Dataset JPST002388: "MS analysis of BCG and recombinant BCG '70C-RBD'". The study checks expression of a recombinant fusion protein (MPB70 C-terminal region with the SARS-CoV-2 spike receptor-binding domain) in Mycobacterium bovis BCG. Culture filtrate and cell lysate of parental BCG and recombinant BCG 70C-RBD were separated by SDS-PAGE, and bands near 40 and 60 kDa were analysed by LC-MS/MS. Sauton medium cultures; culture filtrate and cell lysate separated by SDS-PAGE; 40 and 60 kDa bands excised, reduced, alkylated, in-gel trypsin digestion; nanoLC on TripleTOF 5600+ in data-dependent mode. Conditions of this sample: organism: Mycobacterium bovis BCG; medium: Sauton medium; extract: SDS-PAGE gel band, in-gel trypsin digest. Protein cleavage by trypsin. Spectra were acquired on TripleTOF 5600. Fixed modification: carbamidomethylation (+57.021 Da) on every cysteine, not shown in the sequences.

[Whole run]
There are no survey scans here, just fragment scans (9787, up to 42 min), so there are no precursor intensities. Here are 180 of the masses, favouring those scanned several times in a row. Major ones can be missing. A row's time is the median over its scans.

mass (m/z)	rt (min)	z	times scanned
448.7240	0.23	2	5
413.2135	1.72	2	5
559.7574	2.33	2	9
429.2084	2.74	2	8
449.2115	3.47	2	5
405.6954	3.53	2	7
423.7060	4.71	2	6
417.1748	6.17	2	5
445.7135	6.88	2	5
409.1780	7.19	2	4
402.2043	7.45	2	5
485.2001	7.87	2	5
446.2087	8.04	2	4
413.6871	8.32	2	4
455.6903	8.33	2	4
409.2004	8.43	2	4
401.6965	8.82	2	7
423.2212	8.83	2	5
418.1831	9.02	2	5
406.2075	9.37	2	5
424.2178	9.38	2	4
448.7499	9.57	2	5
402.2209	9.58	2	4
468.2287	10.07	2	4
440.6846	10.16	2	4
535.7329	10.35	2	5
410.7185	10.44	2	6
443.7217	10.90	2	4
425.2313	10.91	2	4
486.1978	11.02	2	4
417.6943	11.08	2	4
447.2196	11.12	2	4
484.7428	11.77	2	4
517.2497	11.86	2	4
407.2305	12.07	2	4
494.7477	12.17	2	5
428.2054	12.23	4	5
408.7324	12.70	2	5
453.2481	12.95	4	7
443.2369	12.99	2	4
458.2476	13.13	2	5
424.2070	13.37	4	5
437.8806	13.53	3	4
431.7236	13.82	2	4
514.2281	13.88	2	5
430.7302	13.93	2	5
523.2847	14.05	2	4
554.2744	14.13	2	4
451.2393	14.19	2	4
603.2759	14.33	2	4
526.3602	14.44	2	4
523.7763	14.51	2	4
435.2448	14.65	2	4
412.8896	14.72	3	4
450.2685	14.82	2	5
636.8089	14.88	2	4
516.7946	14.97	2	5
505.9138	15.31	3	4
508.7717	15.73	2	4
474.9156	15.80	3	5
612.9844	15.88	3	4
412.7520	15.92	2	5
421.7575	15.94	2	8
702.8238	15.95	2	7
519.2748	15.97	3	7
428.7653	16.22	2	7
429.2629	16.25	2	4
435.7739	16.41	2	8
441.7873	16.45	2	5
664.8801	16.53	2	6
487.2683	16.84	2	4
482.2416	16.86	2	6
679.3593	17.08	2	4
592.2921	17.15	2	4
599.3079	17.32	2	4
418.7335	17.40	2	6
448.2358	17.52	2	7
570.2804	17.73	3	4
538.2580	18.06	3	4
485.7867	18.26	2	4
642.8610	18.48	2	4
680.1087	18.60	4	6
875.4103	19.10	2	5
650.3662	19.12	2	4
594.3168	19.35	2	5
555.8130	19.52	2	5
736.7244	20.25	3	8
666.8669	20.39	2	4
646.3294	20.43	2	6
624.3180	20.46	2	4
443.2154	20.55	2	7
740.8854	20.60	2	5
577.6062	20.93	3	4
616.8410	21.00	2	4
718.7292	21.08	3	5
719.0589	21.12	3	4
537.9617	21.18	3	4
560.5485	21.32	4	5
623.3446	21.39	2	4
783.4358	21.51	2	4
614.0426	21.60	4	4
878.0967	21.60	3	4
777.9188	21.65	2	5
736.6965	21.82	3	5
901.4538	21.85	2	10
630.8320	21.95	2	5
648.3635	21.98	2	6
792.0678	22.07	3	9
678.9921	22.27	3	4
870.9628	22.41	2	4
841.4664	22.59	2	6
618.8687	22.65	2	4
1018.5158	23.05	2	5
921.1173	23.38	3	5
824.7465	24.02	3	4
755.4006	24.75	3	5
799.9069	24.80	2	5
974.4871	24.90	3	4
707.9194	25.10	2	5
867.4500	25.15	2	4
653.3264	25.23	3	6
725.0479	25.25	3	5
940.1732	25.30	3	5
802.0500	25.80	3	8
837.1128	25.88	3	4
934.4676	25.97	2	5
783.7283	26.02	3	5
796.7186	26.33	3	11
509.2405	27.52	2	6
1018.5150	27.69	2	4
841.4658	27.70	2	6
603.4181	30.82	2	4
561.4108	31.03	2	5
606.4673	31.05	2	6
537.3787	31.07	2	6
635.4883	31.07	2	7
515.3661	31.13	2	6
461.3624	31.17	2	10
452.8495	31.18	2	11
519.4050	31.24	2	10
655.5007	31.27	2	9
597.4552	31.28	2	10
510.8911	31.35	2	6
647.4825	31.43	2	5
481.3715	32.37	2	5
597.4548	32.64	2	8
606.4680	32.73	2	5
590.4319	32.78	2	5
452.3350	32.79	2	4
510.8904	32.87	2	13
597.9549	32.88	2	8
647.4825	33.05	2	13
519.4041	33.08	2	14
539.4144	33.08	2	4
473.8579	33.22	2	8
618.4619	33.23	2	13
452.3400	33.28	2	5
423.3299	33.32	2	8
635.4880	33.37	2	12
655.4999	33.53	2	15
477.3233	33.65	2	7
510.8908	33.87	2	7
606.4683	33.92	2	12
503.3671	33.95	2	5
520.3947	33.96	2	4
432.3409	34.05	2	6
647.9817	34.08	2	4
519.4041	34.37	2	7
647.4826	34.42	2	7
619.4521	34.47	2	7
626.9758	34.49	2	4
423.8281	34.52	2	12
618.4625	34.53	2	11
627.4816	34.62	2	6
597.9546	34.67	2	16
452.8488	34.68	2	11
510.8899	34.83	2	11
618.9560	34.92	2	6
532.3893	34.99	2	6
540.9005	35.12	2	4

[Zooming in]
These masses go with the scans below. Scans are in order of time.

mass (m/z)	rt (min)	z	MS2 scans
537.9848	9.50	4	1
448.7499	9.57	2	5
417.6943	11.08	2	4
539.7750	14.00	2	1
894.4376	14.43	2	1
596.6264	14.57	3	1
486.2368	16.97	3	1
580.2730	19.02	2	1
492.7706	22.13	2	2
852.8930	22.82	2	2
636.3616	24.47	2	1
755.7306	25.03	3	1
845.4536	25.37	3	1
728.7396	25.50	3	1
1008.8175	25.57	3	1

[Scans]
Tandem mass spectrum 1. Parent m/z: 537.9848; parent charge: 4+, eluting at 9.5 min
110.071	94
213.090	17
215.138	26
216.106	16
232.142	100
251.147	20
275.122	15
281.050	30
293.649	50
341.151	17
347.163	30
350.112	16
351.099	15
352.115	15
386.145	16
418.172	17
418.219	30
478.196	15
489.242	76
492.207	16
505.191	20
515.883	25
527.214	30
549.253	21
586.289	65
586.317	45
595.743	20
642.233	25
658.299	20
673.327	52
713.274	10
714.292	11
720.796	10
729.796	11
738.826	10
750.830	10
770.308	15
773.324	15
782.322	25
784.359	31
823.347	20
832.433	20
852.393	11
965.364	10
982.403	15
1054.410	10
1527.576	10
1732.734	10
First choice: DDHHHAGPDAHASQSPAAN[Deamidated]GR (firm, 99%)
Assigned peaks:
m/z 232.142: y2
m/z 347.163: y3
m/z 418.219: y4
m/z 489.242: y5
m/z 586.289: y6
m/z 293.649: y6^2
m/z 673.327: y7
m/z 505.191: b4
m/z 642.233: b5
m/z 713.274: b6
m/z 770.308: b7
m/z 982.403: b9
m/z 527.214: b10^2
m/z 595.743: b11^2
m/z 738.826: b14^2
m/z 782.322: b15^2
m/z 784.359: y8-NH3
m/z 350.112: b3-H2O
m/z 729.796: b14-H2O^2
m/z 773.324: b15-H2O^2
m/z 213.090: int(PD)
m/z 275.122: int(HH)
m/z 341.151: int(AGPD)
m/z 110.071: imm(H)

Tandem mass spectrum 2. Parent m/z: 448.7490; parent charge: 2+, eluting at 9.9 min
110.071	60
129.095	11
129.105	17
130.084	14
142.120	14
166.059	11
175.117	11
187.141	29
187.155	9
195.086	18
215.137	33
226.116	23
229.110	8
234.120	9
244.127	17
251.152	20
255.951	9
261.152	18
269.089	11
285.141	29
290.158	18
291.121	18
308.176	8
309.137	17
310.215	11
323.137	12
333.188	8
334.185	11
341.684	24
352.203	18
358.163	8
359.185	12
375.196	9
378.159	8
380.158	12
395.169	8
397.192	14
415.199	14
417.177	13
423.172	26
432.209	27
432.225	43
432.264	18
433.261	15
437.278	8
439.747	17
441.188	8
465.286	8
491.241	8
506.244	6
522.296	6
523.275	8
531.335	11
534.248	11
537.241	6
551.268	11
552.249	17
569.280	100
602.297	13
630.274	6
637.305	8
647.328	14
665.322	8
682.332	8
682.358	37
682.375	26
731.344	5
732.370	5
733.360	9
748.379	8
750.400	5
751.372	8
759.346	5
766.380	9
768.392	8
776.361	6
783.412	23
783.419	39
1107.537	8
First choice: ITLHGNNK (firm, 99%)
Assigned peaks:
m/z 261.152: y2
m/z 375.196: y3
m/z 432.225: y4
m/z 569.280: y5
m/z 285.141: y5^2
m/z 682.358: y6
m/z 341.684: y6^2
m/z 783.412: y7
m/z 215.137: b2
m/z 465.286: b4
m/z 522.296: b5
m/z 750.400: b7
m/z 129.105: y1-H2O
m/z 130.084: y1-NH3
m/z 244.127: y2-NH3
m/z 358.163: y3-NH3
m/z 415.199: y4-NH3
m/z 552.249: y5-NH3
m/z 665.322: y6-NH3
m/z 766.380: y7-NH3
m/z 310.215: b3-H2O
m/z 732.370: b7-H2O
m/z 733.360: b7-NH3
m/z 187.141: a2
m/z 437.278: a4
m/z 439.747: p-H2O^2
m/z 195.086: int(HG)
m/z 251.152: int(LH)
m/z 423.172: int(HGNN)
m/z 110.071: imm(H)

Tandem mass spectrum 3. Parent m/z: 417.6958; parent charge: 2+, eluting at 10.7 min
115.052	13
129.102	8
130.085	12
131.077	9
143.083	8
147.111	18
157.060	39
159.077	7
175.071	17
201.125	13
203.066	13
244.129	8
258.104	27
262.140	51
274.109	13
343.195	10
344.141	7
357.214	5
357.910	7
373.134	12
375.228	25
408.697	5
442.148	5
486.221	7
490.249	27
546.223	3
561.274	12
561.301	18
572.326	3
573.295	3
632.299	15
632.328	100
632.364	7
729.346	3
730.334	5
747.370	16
First choice: SDAADIDK (firm, 99%)
Assigned peaks:
m/z 147.111: y1
m/z 262.140: y2
m/z 375.228: y3
m/z 490.249: y4
m/z 561.301: y5
m/z 632.328: y6
m/z 747.370: y7
m/z 203.066: b2
m/z 274.109: b3
m/z 129.102: y1-H2O
m/z 130.085: y1-NH3
m/z 244.129: y2-H2O
m/z 357.214: y3-H2O
m/z 729.346: y7-H2O
m/z 730.334: y7-NH3
m/z 442.148: b5-H2O
m/z 175.071: a2
m/z 408.697: p-H2O^2
m/z 143.083: int(AA)
m/z 373.134: int(DAAD)

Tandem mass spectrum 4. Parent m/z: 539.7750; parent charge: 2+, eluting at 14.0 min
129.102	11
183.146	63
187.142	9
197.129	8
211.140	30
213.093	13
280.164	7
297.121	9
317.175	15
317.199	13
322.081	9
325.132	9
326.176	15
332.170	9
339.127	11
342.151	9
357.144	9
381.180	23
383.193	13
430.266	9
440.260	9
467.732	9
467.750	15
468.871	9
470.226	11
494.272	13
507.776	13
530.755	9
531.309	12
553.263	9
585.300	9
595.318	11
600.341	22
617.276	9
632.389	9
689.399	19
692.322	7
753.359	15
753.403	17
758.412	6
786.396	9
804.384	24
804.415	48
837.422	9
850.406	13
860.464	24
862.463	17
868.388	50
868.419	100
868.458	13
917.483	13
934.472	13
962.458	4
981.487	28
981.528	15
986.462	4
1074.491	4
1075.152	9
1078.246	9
First choice: PIDGTTLM[Oxidation]SK (firm, 99%)
Assigned peaks:
m/z 381.180: y3
m/z 494.272: y4
m/z 595.318: y5
m/z 753.403: y7
m/z 868.419: y8
m/z 981.487: y9
m/z 211.140: b2
m/z 326.176: b3
m/z 383.193: b4
m/z 585.300: b6
m/z 129.102: y1-H2O
m/z 430.266: y4-CH4SO
m/z 689.399: y7-CH4SO
m/z 804.415: y8-CH4SO
m/z 850.406: y8-H2O
m/z 868.458: b9-CH4SO
m/z 183.146: a2
m/z 507.776: p-CH4SO^2
m/z 530.755: p-H2O^2

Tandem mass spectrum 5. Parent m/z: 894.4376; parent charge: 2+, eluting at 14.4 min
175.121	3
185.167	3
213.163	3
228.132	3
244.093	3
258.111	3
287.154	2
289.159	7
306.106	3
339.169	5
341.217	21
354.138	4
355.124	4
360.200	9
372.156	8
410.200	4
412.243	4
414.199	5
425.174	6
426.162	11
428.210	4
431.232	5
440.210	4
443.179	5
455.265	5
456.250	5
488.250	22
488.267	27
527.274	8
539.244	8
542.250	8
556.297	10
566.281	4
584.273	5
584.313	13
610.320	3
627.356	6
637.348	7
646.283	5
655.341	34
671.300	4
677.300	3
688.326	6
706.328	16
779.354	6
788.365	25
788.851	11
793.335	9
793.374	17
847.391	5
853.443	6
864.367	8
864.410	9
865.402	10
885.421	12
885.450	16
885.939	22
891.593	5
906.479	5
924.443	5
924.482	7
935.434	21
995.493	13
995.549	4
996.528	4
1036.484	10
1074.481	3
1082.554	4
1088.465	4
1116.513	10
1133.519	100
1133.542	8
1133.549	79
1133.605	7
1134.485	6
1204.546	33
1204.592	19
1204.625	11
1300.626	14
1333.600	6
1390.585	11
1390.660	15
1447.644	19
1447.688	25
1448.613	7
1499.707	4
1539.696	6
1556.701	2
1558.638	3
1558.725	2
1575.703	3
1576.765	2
First choice: LVQGGEAPTAASW[Dioxidation]GAANR (good, 90%)
Assigned peaks:
m/z 175.121: y1
m/z 289.159: y2
m/z 360.200: y3
m/z 431.232: y4
m/z 488.250: y5
m/z 706.328: y6
m/z 793.374: y7
m/z 864.410: y8
m/z 935.434: y9
m/z 1036.484: y10
m/z 1133.542: y11
m/z 1204.592: y12
m/z 1333.600: y13
m/z 1390.660: y14
m/z 1447.644: y15
m/z 1575.703: y16
m/z 788.365: y16^2
m/z 213.163: b2
m/z 341.217: b3
m/z 455.265: b5
m/z 584.313: b6
m/z 655.341: b7
m/z 853.443: b9
m/z 924.482: b10
m/z 995.493: b11
m/z 1082.554: b12
m/z 1300.626: b13
m/z 1499.707: b16
m/z 414.199: y4-NH3
m/z 847.391: y8-NH3
m/z 1116.513: y11-NH3
m/z 1558.725: y16-NH3
m/z 779.354: y16-H2O^2
m/z 566.281: b6-H2O
m/z 637.348: b7-H2O
m/z 906.479: b10-H2O
m/z 185.167: a2
m/z 627.356: a7
m/z 885.421: p-H2O^2
m/z 885.939: p-NH3^2
m/z 228.132: int(VQ)
m/z 244.093: int(GGE)
m/z 258.111: int(GEA)
m/z 306.106: int(SW[Dioxidation])
m/z 372.156: int(QGGE)
m/z 428.210: int(PTAAS)
m/z 646.283: int(PTAASW[Dioxidation])
m/z 865.402: y8+i

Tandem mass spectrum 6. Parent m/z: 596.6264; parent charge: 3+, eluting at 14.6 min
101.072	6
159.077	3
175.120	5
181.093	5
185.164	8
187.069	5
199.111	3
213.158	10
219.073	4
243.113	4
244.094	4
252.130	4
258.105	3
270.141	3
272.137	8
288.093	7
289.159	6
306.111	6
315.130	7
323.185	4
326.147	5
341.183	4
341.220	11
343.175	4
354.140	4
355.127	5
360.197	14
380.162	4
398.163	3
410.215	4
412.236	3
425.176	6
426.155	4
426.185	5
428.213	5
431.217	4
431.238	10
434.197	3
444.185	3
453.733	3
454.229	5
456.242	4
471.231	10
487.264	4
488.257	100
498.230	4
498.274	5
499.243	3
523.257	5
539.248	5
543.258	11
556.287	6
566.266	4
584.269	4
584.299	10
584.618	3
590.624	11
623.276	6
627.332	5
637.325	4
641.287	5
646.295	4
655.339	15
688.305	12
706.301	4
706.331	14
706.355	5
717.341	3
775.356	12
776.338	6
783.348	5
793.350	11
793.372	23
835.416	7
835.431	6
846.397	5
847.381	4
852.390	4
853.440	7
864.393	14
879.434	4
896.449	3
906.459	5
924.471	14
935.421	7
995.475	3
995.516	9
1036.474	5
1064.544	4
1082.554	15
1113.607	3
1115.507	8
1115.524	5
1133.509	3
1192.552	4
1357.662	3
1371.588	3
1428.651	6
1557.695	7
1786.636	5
Same neutral mass as scan 5, at another charge and at about the same time. Recurring here: scan 5's y2, y3, y4, y5, y6, y8, y9 and y10.
First choice: LVQGGEAPTAASW[Dioxidation]GAANR (good, 90%)
Assigned peaks:
m/z 175.120: y1
m/z 289.159: y2
m/z 360.197: y3
m/z 431.238: y4
m/z 488.257: y5
m/z 706.331: y6
m/z 793.350: y7
m/z 864.393: y8
m/z 935.421: y9
m/z 1036.474: y10
m/z 1133.509: y11
m/z 213.158: b2
m/z 341.220: b3
m/z 584.299: b6
m/z 655.339: b7
m/z 853.440: b9
m/z 924.471: b10
m/z 995.516: b11
m/z 1082.554: b12
m/z 1357.662: b14
m/z 1428.651: b15
m/z 272.137: y2-NH3
m/z 343.175: y3-NH3
m/z 471.231: y5-NH3
m/z 775.356: y7-H2O
m/z 776.338: y7-NH3
m/z 846.397: y8-H2O
m/z 847.381: y8-NH3
m/z 1115.524: y11-H2O
m/z 1557.695: y16-H2O
m/z 637.325: b7-H2O
m/z 835.431: b9-H2O
m/z 906.459: b10-H2O
m/z 1064.544: b12-H2O
m/z 185.164: a2
m/z 590.624: p-H2O^3
m/z 159.077: int(AS)
m/z 187.069: int(GE)
m/z 244.094: int(GGE)
m/z 252.130: int(APT-H2O)
m/z 258.105: int(GEA)
m/z 270.141: int(APT)
m/z 288.093: int(SW[Dioxidation]-H2O)
m/z 306.111: int(SW[Dioxidation])
m/z 315.130: int(GGEA)
m/z 341.183: int(APTA)
m/z 428.213: int(PTAAS)
m/z 101.072: imm(Q)

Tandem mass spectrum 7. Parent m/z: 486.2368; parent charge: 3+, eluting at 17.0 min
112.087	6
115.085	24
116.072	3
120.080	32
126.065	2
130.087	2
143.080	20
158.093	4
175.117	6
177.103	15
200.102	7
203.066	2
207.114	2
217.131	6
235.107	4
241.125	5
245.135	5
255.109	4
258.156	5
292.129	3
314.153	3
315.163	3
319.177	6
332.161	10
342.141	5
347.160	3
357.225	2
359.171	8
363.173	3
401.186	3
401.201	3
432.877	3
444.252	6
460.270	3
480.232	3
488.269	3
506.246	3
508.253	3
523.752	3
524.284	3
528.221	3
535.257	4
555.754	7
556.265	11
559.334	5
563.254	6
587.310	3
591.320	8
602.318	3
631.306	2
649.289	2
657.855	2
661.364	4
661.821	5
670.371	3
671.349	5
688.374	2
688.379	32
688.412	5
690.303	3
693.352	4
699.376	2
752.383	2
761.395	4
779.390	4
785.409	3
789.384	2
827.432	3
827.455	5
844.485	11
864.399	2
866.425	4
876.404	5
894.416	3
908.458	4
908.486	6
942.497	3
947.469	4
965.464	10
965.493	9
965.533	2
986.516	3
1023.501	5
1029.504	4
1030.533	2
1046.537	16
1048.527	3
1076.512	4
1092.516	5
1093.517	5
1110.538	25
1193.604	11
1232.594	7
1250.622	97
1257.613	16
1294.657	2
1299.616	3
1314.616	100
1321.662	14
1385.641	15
First choice: AAGFSDRPFSVM[Oxidation]R (firm, 99%)
Assigned peaks:
m/z 175.117: y1
m/z 508.253: y4
m/z 752.383: y6
m/z 908.486: y7
m/z 1023.501: y8
m/z 1110.538: y9
m/z 555.754: y9^2
m/z 1257.613: y10
m/z 1314.616: y11
m/z 1385.641: y12
m/z 693.352: y12^2
m/z 143.080: b2
m/z 200.102: b3
m/z 347.160: b4
m/z 158.093: y1-NH3
m/z 258.156: y2-CH4SO
m/z 357.225: y3-CH4SO
m/z 444.252: y4-CH4SO
m/z 591.320: y5-CH4SO
m/z 688.374: y6-CH4SO
m/z 844.485: y7-CH4SO
m/z 1046.537: y9-CH4SO
m/z 1092.516: y9-H2O
m/z 1093.517: y9-NH3
m/z 1193.604: y10-CH4SO
m/z 1250.622: y11-CH4SO
m/z 649.289: y11-NH3^2
m/z 1321.662: y12-CH4SO
m/z 115.085: a2
m/z 319.177: a4
m/z 480.232: p-H2O^3
m/z 292.129: int(GFS)
m/z 314.153: int(PFS-H2O)
m/z 332.161: int(PFS)
m/z 359.171: int(SDR)
m/z 112.087: imm(R-NH3)
m/z 120.080: imm(F)

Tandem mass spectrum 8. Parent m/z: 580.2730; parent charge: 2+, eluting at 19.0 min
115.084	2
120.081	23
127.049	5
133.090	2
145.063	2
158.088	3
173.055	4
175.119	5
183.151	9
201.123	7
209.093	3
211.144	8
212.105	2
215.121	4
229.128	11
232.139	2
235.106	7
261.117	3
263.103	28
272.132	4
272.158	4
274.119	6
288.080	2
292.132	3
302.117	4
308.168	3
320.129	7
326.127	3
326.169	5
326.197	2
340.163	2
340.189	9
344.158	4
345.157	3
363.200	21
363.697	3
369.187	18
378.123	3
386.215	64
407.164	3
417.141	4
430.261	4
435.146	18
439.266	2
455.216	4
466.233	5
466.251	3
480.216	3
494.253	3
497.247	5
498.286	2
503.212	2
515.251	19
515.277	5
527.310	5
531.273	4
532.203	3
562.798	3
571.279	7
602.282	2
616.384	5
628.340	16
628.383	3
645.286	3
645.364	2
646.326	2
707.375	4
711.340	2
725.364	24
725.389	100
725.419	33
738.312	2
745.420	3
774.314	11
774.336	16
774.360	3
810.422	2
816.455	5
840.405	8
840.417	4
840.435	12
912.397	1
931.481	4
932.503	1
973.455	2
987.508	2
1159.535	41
First choice: GDFDPLEPGGR (firm, 99%)
Assigned peaks:
m/z 175.119: y1
m/z 232.139: y2
m/z 386.215: y4
m/z 515.251: y5
m/z 628.340: y6
m/z 725.389: y7
m/z 363.200: y7^2
m/z 840.417: y8
m/z 987.508: y9
m/z 494.253: y9^2
m/z 173.055: b2
m/z 320.129: b3
m/z 435.146: b4
m/z 532.203: b5
m/z 645.286: b6
m/z 774.336: b7
m/z 158.088: y1-NH3
m/z 272.132: y3-NH3
m/z 369.187: y4-NH3
m/z 497.247: y5-H2O
m/z 707.375: y7-H2O
m/z 302.117: b3-H2O
m/z 417.141: b4-H2O
m/z 145.063: a2
m/z 292.132: a3
m/z 571.279: p-H2O^2
m/z 1159.535: p
m/z 183.151: int(PL-CO)
m/z 211.144: int(PL)
m/z 212.105: int(PGG)
m/z 235.106: int(DF-CO)
m/z 263.103: int(DF)
m/z 326.169: int(DPL)
m/z 340.189: int(PLE)
m/z 378.123: int(DFD)
m/z 455.216: int(DPLE)
m/z 120.081: imm(F)
m/z 363.697: y7^2+i

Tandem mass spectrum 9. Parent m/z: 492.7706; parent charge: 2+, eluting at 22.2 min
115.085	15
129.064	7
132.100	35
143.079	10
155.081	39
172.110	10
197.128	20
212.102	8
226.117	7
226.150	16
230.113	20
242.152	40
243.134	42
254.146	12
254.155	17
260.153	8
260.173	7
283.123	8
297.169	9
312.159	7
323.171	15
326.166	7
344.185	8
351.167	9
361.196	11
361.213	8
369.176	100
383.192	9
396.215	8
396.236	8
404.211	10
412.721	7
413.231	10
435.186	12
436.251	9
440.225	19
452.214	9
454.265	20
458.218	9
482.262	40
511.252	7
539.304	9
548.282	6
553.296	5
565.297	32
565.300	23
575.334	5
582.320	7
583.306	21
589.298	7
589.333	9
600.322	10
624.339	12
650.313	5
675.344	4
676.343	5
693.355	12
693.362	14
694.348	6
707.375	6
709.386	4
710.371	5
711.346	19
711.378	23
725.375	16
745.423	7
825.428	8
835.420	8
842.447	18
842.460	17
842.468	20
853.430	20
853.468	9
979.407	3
First choice: unidentified

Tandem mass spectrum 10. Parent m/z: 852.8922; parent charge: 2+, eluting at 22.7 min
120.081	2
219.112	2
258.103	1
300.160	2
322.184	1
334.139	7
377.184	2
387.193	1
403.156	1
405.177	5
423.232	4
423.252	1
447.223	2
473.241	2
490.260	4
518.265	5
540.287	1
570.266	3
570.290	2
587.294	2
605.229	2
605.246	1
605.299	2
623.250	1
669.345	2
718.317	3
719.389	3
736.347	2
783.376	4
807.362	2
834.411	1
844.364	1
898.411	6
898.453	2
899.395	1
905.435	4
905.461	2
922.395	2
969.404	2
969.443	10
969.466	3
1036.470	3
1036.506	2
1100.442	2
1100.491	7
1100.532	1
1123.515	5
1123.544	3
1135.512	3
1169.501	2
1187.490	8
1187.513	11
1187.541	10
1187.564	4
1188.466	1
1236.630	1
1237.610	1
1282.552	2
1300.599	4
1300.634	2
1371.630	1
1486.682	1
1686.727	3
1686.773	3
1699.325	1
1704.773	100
First choice: FADALSMADNVM[Oxidation]TFR (firm, 99%)
Assigned peaks:
m/z 322.184: y2
m/z 423.232: y3
m/z 570.266: y4
m/z 669.345: y5
m/z 783.376: y6
m/z 898.411: y7
m/z 969.443: y8
m/z 1100.491: y9
m/z 1187.513: y10
m/z 1300.599: y11
m/z 1371.630: y12
m/z 1486.682: y13
m/z 219.112: b2
m/z 334.139: b3
m/z 405.177: b4
m/z 518.265: b5
m/z 605.299: b6
m/z 736.347: b7
m/z 807.362: b8
m/z 922.395: b9
m/z 1036.470: b10
m/z 1135.512: b11
m/z 1282.552: b12
m/z 719.389: y6-CH4SO
m/z 834.411: y7-CH4SO
m/z 905.435: y8-CH4SO
m/z 1123.515: y10-CH4SO
m/z 1169.501: y10-H2O
m/z 587.294: b6-H2O
m/z 718.317: b7-H2O
m/z 377.184: a4
m/z 490.260: a5
m/z 844.364: p-NH3^2
m/z 1704.773: p
m/z 258.103: int(ADA)
m/z 300.160: int(DAL)
m/z 387.193: int(DALS)
m/z 120.081: imm(F)

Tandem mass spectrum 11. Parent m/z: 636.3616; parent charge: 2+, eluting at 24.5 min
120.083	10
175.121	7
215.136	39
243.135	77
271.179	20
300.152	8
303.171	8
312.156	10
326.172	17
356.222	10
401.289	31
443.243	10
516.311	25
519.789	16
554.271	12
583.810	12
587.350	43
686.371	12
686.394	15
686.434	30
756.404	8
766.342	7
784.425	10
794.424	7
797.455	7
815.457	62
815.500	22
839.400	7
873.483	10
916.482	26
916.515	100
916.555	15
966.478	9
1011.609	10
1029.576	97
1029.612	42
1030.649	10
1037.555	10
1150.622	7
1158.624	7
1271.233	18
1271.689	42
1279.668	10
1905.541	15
First choice: LELTEVADLIR (firm, 99%)
Assigned peaks:
m/z 175.121: y1
m/z 401.289: y3
m/z 516.311: y4
m/z 587.350: y5
m/z 686.434: y6
m/z 815.457: y7
m/z 916.515: y8
m/z 1029.576: y9
m/z 1158.624: y10
m/z 243.135: b2
m/z 356.222: b3
m/z 756.404: b7
m/z 271.179: y2-NH3
m/z 797.455: y7-H2O
m/z 1011.609: y9-H2O
m/z 966.478: b9-H2O
m/z 215.136: a2
m/z 300.152: int(EVA)
m/z 443.243: int(LTEV)

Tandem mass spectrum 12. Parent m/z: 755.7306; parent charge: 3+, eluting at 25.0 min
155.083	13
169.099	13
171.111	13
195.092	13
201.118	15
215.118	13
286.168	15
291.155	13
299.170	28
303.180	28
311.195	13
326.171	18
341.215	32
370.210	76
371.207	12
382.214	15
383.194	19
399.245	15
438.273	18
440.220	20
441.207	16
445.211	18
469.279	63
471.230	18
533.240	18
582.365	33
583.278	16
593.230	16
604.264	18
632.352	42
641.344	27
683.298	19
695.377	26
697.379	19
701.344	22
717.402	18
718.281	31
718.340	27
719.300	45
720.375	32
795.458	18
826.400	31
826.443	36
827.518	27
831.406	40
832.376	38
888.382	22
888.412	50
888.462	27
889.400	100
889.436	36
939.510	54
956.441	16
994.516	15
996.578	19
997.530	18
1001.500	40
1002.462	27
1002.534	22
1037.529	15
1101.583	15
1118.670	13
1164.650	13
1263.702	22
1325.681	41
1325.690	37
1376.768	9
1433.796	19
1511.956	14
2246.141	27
First choice: AVQAVLDEIGPAVIGLN[Deamidated]ADDQR (fair, 65%); alternatively AVQAVLDEIGPAVIGLNADDQR with an M+1 precursor (speculative, 30%)
Deamidation and a 13C precursor both add about 1 Da.
Assigned peaks for the leading candidate:
m/z 303.180: y2
m/z 533.240: y4
m/z 604.264: y5
m/z 719.300: y6
m/z 832.376: y7
m/z 889.400: y8
m/z 445.211: y8^2
m/z 1002.462: y9
m/z 1101.583: y10
m/z 720.375: y14^2
m/z 171.111: b2
m/z 299.170: b3
m/z 370.210: b4
m/z 469.279: b5
m/z 582.365: b6
m/z 697.379: b7
m/z 826.443: b8
m/z 939.510: b9
m/z 1164.650: b12
m/z 1263.702: b13
m/z 1376.768: b14
m/z 1433.796: b15
m/z 155.083: int(GP)
m/z 169.099: int(PA)
m/z 341.215: int(AVIG)
m/z 438.273: int(PAVIG)
m/z 371.207: b4+i

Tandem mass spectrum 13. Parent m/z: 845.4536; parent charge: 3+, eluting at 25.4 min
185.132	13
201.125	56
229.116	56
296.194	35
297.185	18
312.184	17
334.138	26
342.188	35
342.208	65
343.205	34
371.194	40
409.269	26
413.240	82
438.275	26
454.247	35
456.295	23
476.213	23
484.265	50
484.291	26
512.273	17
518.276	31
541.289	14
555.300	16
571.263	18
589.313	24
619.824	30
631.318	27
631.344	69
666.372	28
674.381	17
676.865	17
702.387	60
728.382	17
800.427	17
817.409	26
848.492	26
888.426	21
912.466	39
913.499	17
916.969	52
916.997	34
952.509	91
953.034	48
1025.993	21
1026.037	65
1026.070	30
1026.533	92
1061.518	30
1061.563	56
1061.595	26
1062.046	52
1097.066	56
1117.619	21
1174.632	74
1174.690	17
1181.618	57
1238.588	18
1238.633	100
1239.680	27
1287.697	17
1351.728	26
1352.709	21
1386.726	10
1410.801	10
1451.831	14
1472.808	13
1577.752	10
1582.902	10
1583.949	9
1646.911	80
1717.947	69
First choice: DLLAAFADAPVVIGPTAPM[Oxidation]LTAAHR (firm, 99%)
Assigned peaks:
m/z 312.184: y2
m/z 454.247: y4
m/z 555.300: y5
m/z 912.466: y8
m/z 1181.618: y11
m/z 1238.633: y12
m/z 619.824: y12^2
m/z 1351.728: y13
m/z 1646.911: y16
m/z 1717.947: y17
m/z 916.997: y18^2
m/z 952.509: y19^2
m/z 1026.037: y20^2
m/z 1061.563: y21^2
m/z 1097.066: y22^2
m/z 229.116: b2
m/z 342.208: b3
m/z 413.240: b4
m/z 484.265: b5
m/z 631.344: b6
m/z 702.387: b7
m/z 817.409: b8
m/z 888.426: b9
m/z 1117.619: y11-CH4SO
m/z 1174.632: y12-CH4SO
m/z 1582.902: y16-CH4SO
m/z 201.125: a2
m/z 674.381: a7
m/z 185.132: int(LA)
m/z 296.194: int(PVV)
m/z 334.138: int(FAD)
m/z 343.205: b3+i
m/z 1026.533: y20^2+i
m/z 1352.709: y13+i

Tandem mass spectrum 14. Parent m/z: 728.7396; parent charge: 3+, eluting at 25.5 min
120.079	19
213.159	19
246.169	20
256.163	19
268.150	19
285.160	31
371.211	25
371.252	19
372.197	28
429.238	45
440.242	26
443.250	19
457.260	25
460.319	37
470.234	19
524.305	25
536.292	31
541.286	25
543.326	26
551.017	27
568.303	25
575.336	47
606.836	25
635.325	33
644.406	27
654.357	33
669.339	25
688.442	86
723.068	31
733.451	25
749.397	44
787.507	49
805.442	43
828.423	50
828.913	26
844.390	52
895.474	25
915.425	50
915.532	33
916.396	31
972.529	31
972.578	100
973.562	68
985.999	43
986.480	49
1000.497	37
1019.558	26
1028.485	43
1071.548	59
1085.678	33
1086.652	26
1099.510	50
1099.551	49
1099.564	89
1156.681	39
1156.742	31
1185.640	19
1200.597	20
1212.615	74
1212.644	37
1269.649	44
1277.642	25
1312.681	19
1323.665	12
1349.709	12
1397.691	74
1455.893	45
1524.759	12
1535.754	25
First choice: FEQRPGEALALGQVLDTLVK (firm, 99%)
Assigned peaks:
m/z 460.319: y4
m/z 575.336: y5
m/z 688.442: y6
m/z 787.507: y7
m/z 915.532: y8
m/z 972.578: y9
m/z 1085.678: y10
m/z 543.326: y10^2
m/z 1156.681: y11
m/z 844.390: b7
m/z 915.425: b8
m/z 1028.485: b9
m/z 1099.551: b10
m/z 1212.644: b11
m/z 606.836: b11^2
m/z 1269.649: b12
m/z 635.325: b12^2
m/z 1397.691: b13
m/z 805.442: b15^2
m/z 1019.558: b19^2
m/z 541.286: b10-H2O^2
m/z 1071.548: a10
m/z 723.068: p-NH3^3
m/z 213.159: int(VL)
m/z 256.163: int(ALA)
m/z 429.238: int(VLDT)
m/z 443.250: int(LDTL)
m/z 120.079: imm(F)

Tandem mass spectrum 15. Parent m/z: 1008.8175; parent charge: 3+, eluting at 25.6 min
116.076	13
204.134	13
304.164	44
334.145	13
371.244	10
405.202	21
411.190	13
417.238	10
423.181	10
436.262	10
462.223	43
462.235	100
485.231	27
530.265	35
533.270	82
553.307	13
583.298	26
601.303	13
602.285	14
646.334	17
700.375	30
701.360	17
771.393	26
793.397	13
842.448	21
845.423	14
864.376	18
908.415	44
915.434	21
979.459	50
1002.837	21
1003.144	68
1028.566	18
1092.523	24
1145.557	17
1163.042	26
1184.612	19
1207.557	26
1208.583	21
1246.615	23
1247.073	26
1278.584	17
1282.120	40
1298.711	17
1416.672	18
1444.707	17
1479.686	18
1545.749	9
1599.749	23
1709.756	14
First choice: FDAPVAVAADNLIM[Oxidation]TGGSADLADM[Oxidation]IAGTER (firm, 99%)
Assigned peaks:
m/z 304.164: y2
m/z 405.202: y3
m/z 462.235: y4
m/z 533.270: y5
m/z 646.334: y6
m/z 793.397: y7
m/z 908.415: y8
m/z 979.459: y9
m/z 1092.523: y10
m/z 1207.557: y11
m/z 1278.584: y12
m/z 1479.686: y15
m/z 864.376: y17^2
m/z 1163.042: y23^2
m/z 334.145: b3
m/z 530.265: b5
m/z 601.303: b6
m/z 700.375: b7
m/z 771.393: b8
m/z 842.448: b9
m/z 1184.612: b12
m/z 1444.707: b14
m/z 1545.749: b15
m/z 1709.756: y17-H2O
m/z 583.298: b6-H2O
m/z 1002.837: p-H2O^3
m/z 1003.144: p-NH3^3

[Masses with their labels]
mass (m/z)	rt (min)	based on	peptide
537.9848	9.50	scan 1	DDHHHAGPDAHASQSPAAN[Deamidated]GR
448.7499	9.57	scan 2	ITLHGNNK
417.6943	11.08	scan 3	SDAADIDK
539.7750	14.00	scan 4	PIDGTTLM[Oxidation]SK
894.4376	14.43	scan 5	LVQGGEAPTAASW[Dioxidation]GAANR
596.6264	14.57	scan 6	LVQGGEAPTAASW[Dioxidation]GAANR
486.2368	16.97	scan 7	AAGFSDRPFSVM[Oxidation]R
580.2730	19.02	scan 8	GDFDPLEPGGR
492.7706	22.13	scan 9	not assigned
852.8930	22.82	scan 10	FADALSMADNVM[Oxidation]TFR
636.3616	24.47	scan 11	LELTEVADLIR
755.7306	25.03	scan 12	AVQAVLDEIGPAVIGLN[Deamidated]ADDQR (uncertain)
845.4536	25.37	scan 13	DLLAAFADAPVVIGPTAPM[Oxidation]LTAAHR
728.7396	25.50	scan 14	FEQRPGEALALGQVLDTLVK
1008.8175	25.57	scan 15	FDAPVAVAADNLIM[Oxidation]TGGSADLADM[Oxidation]IAGTER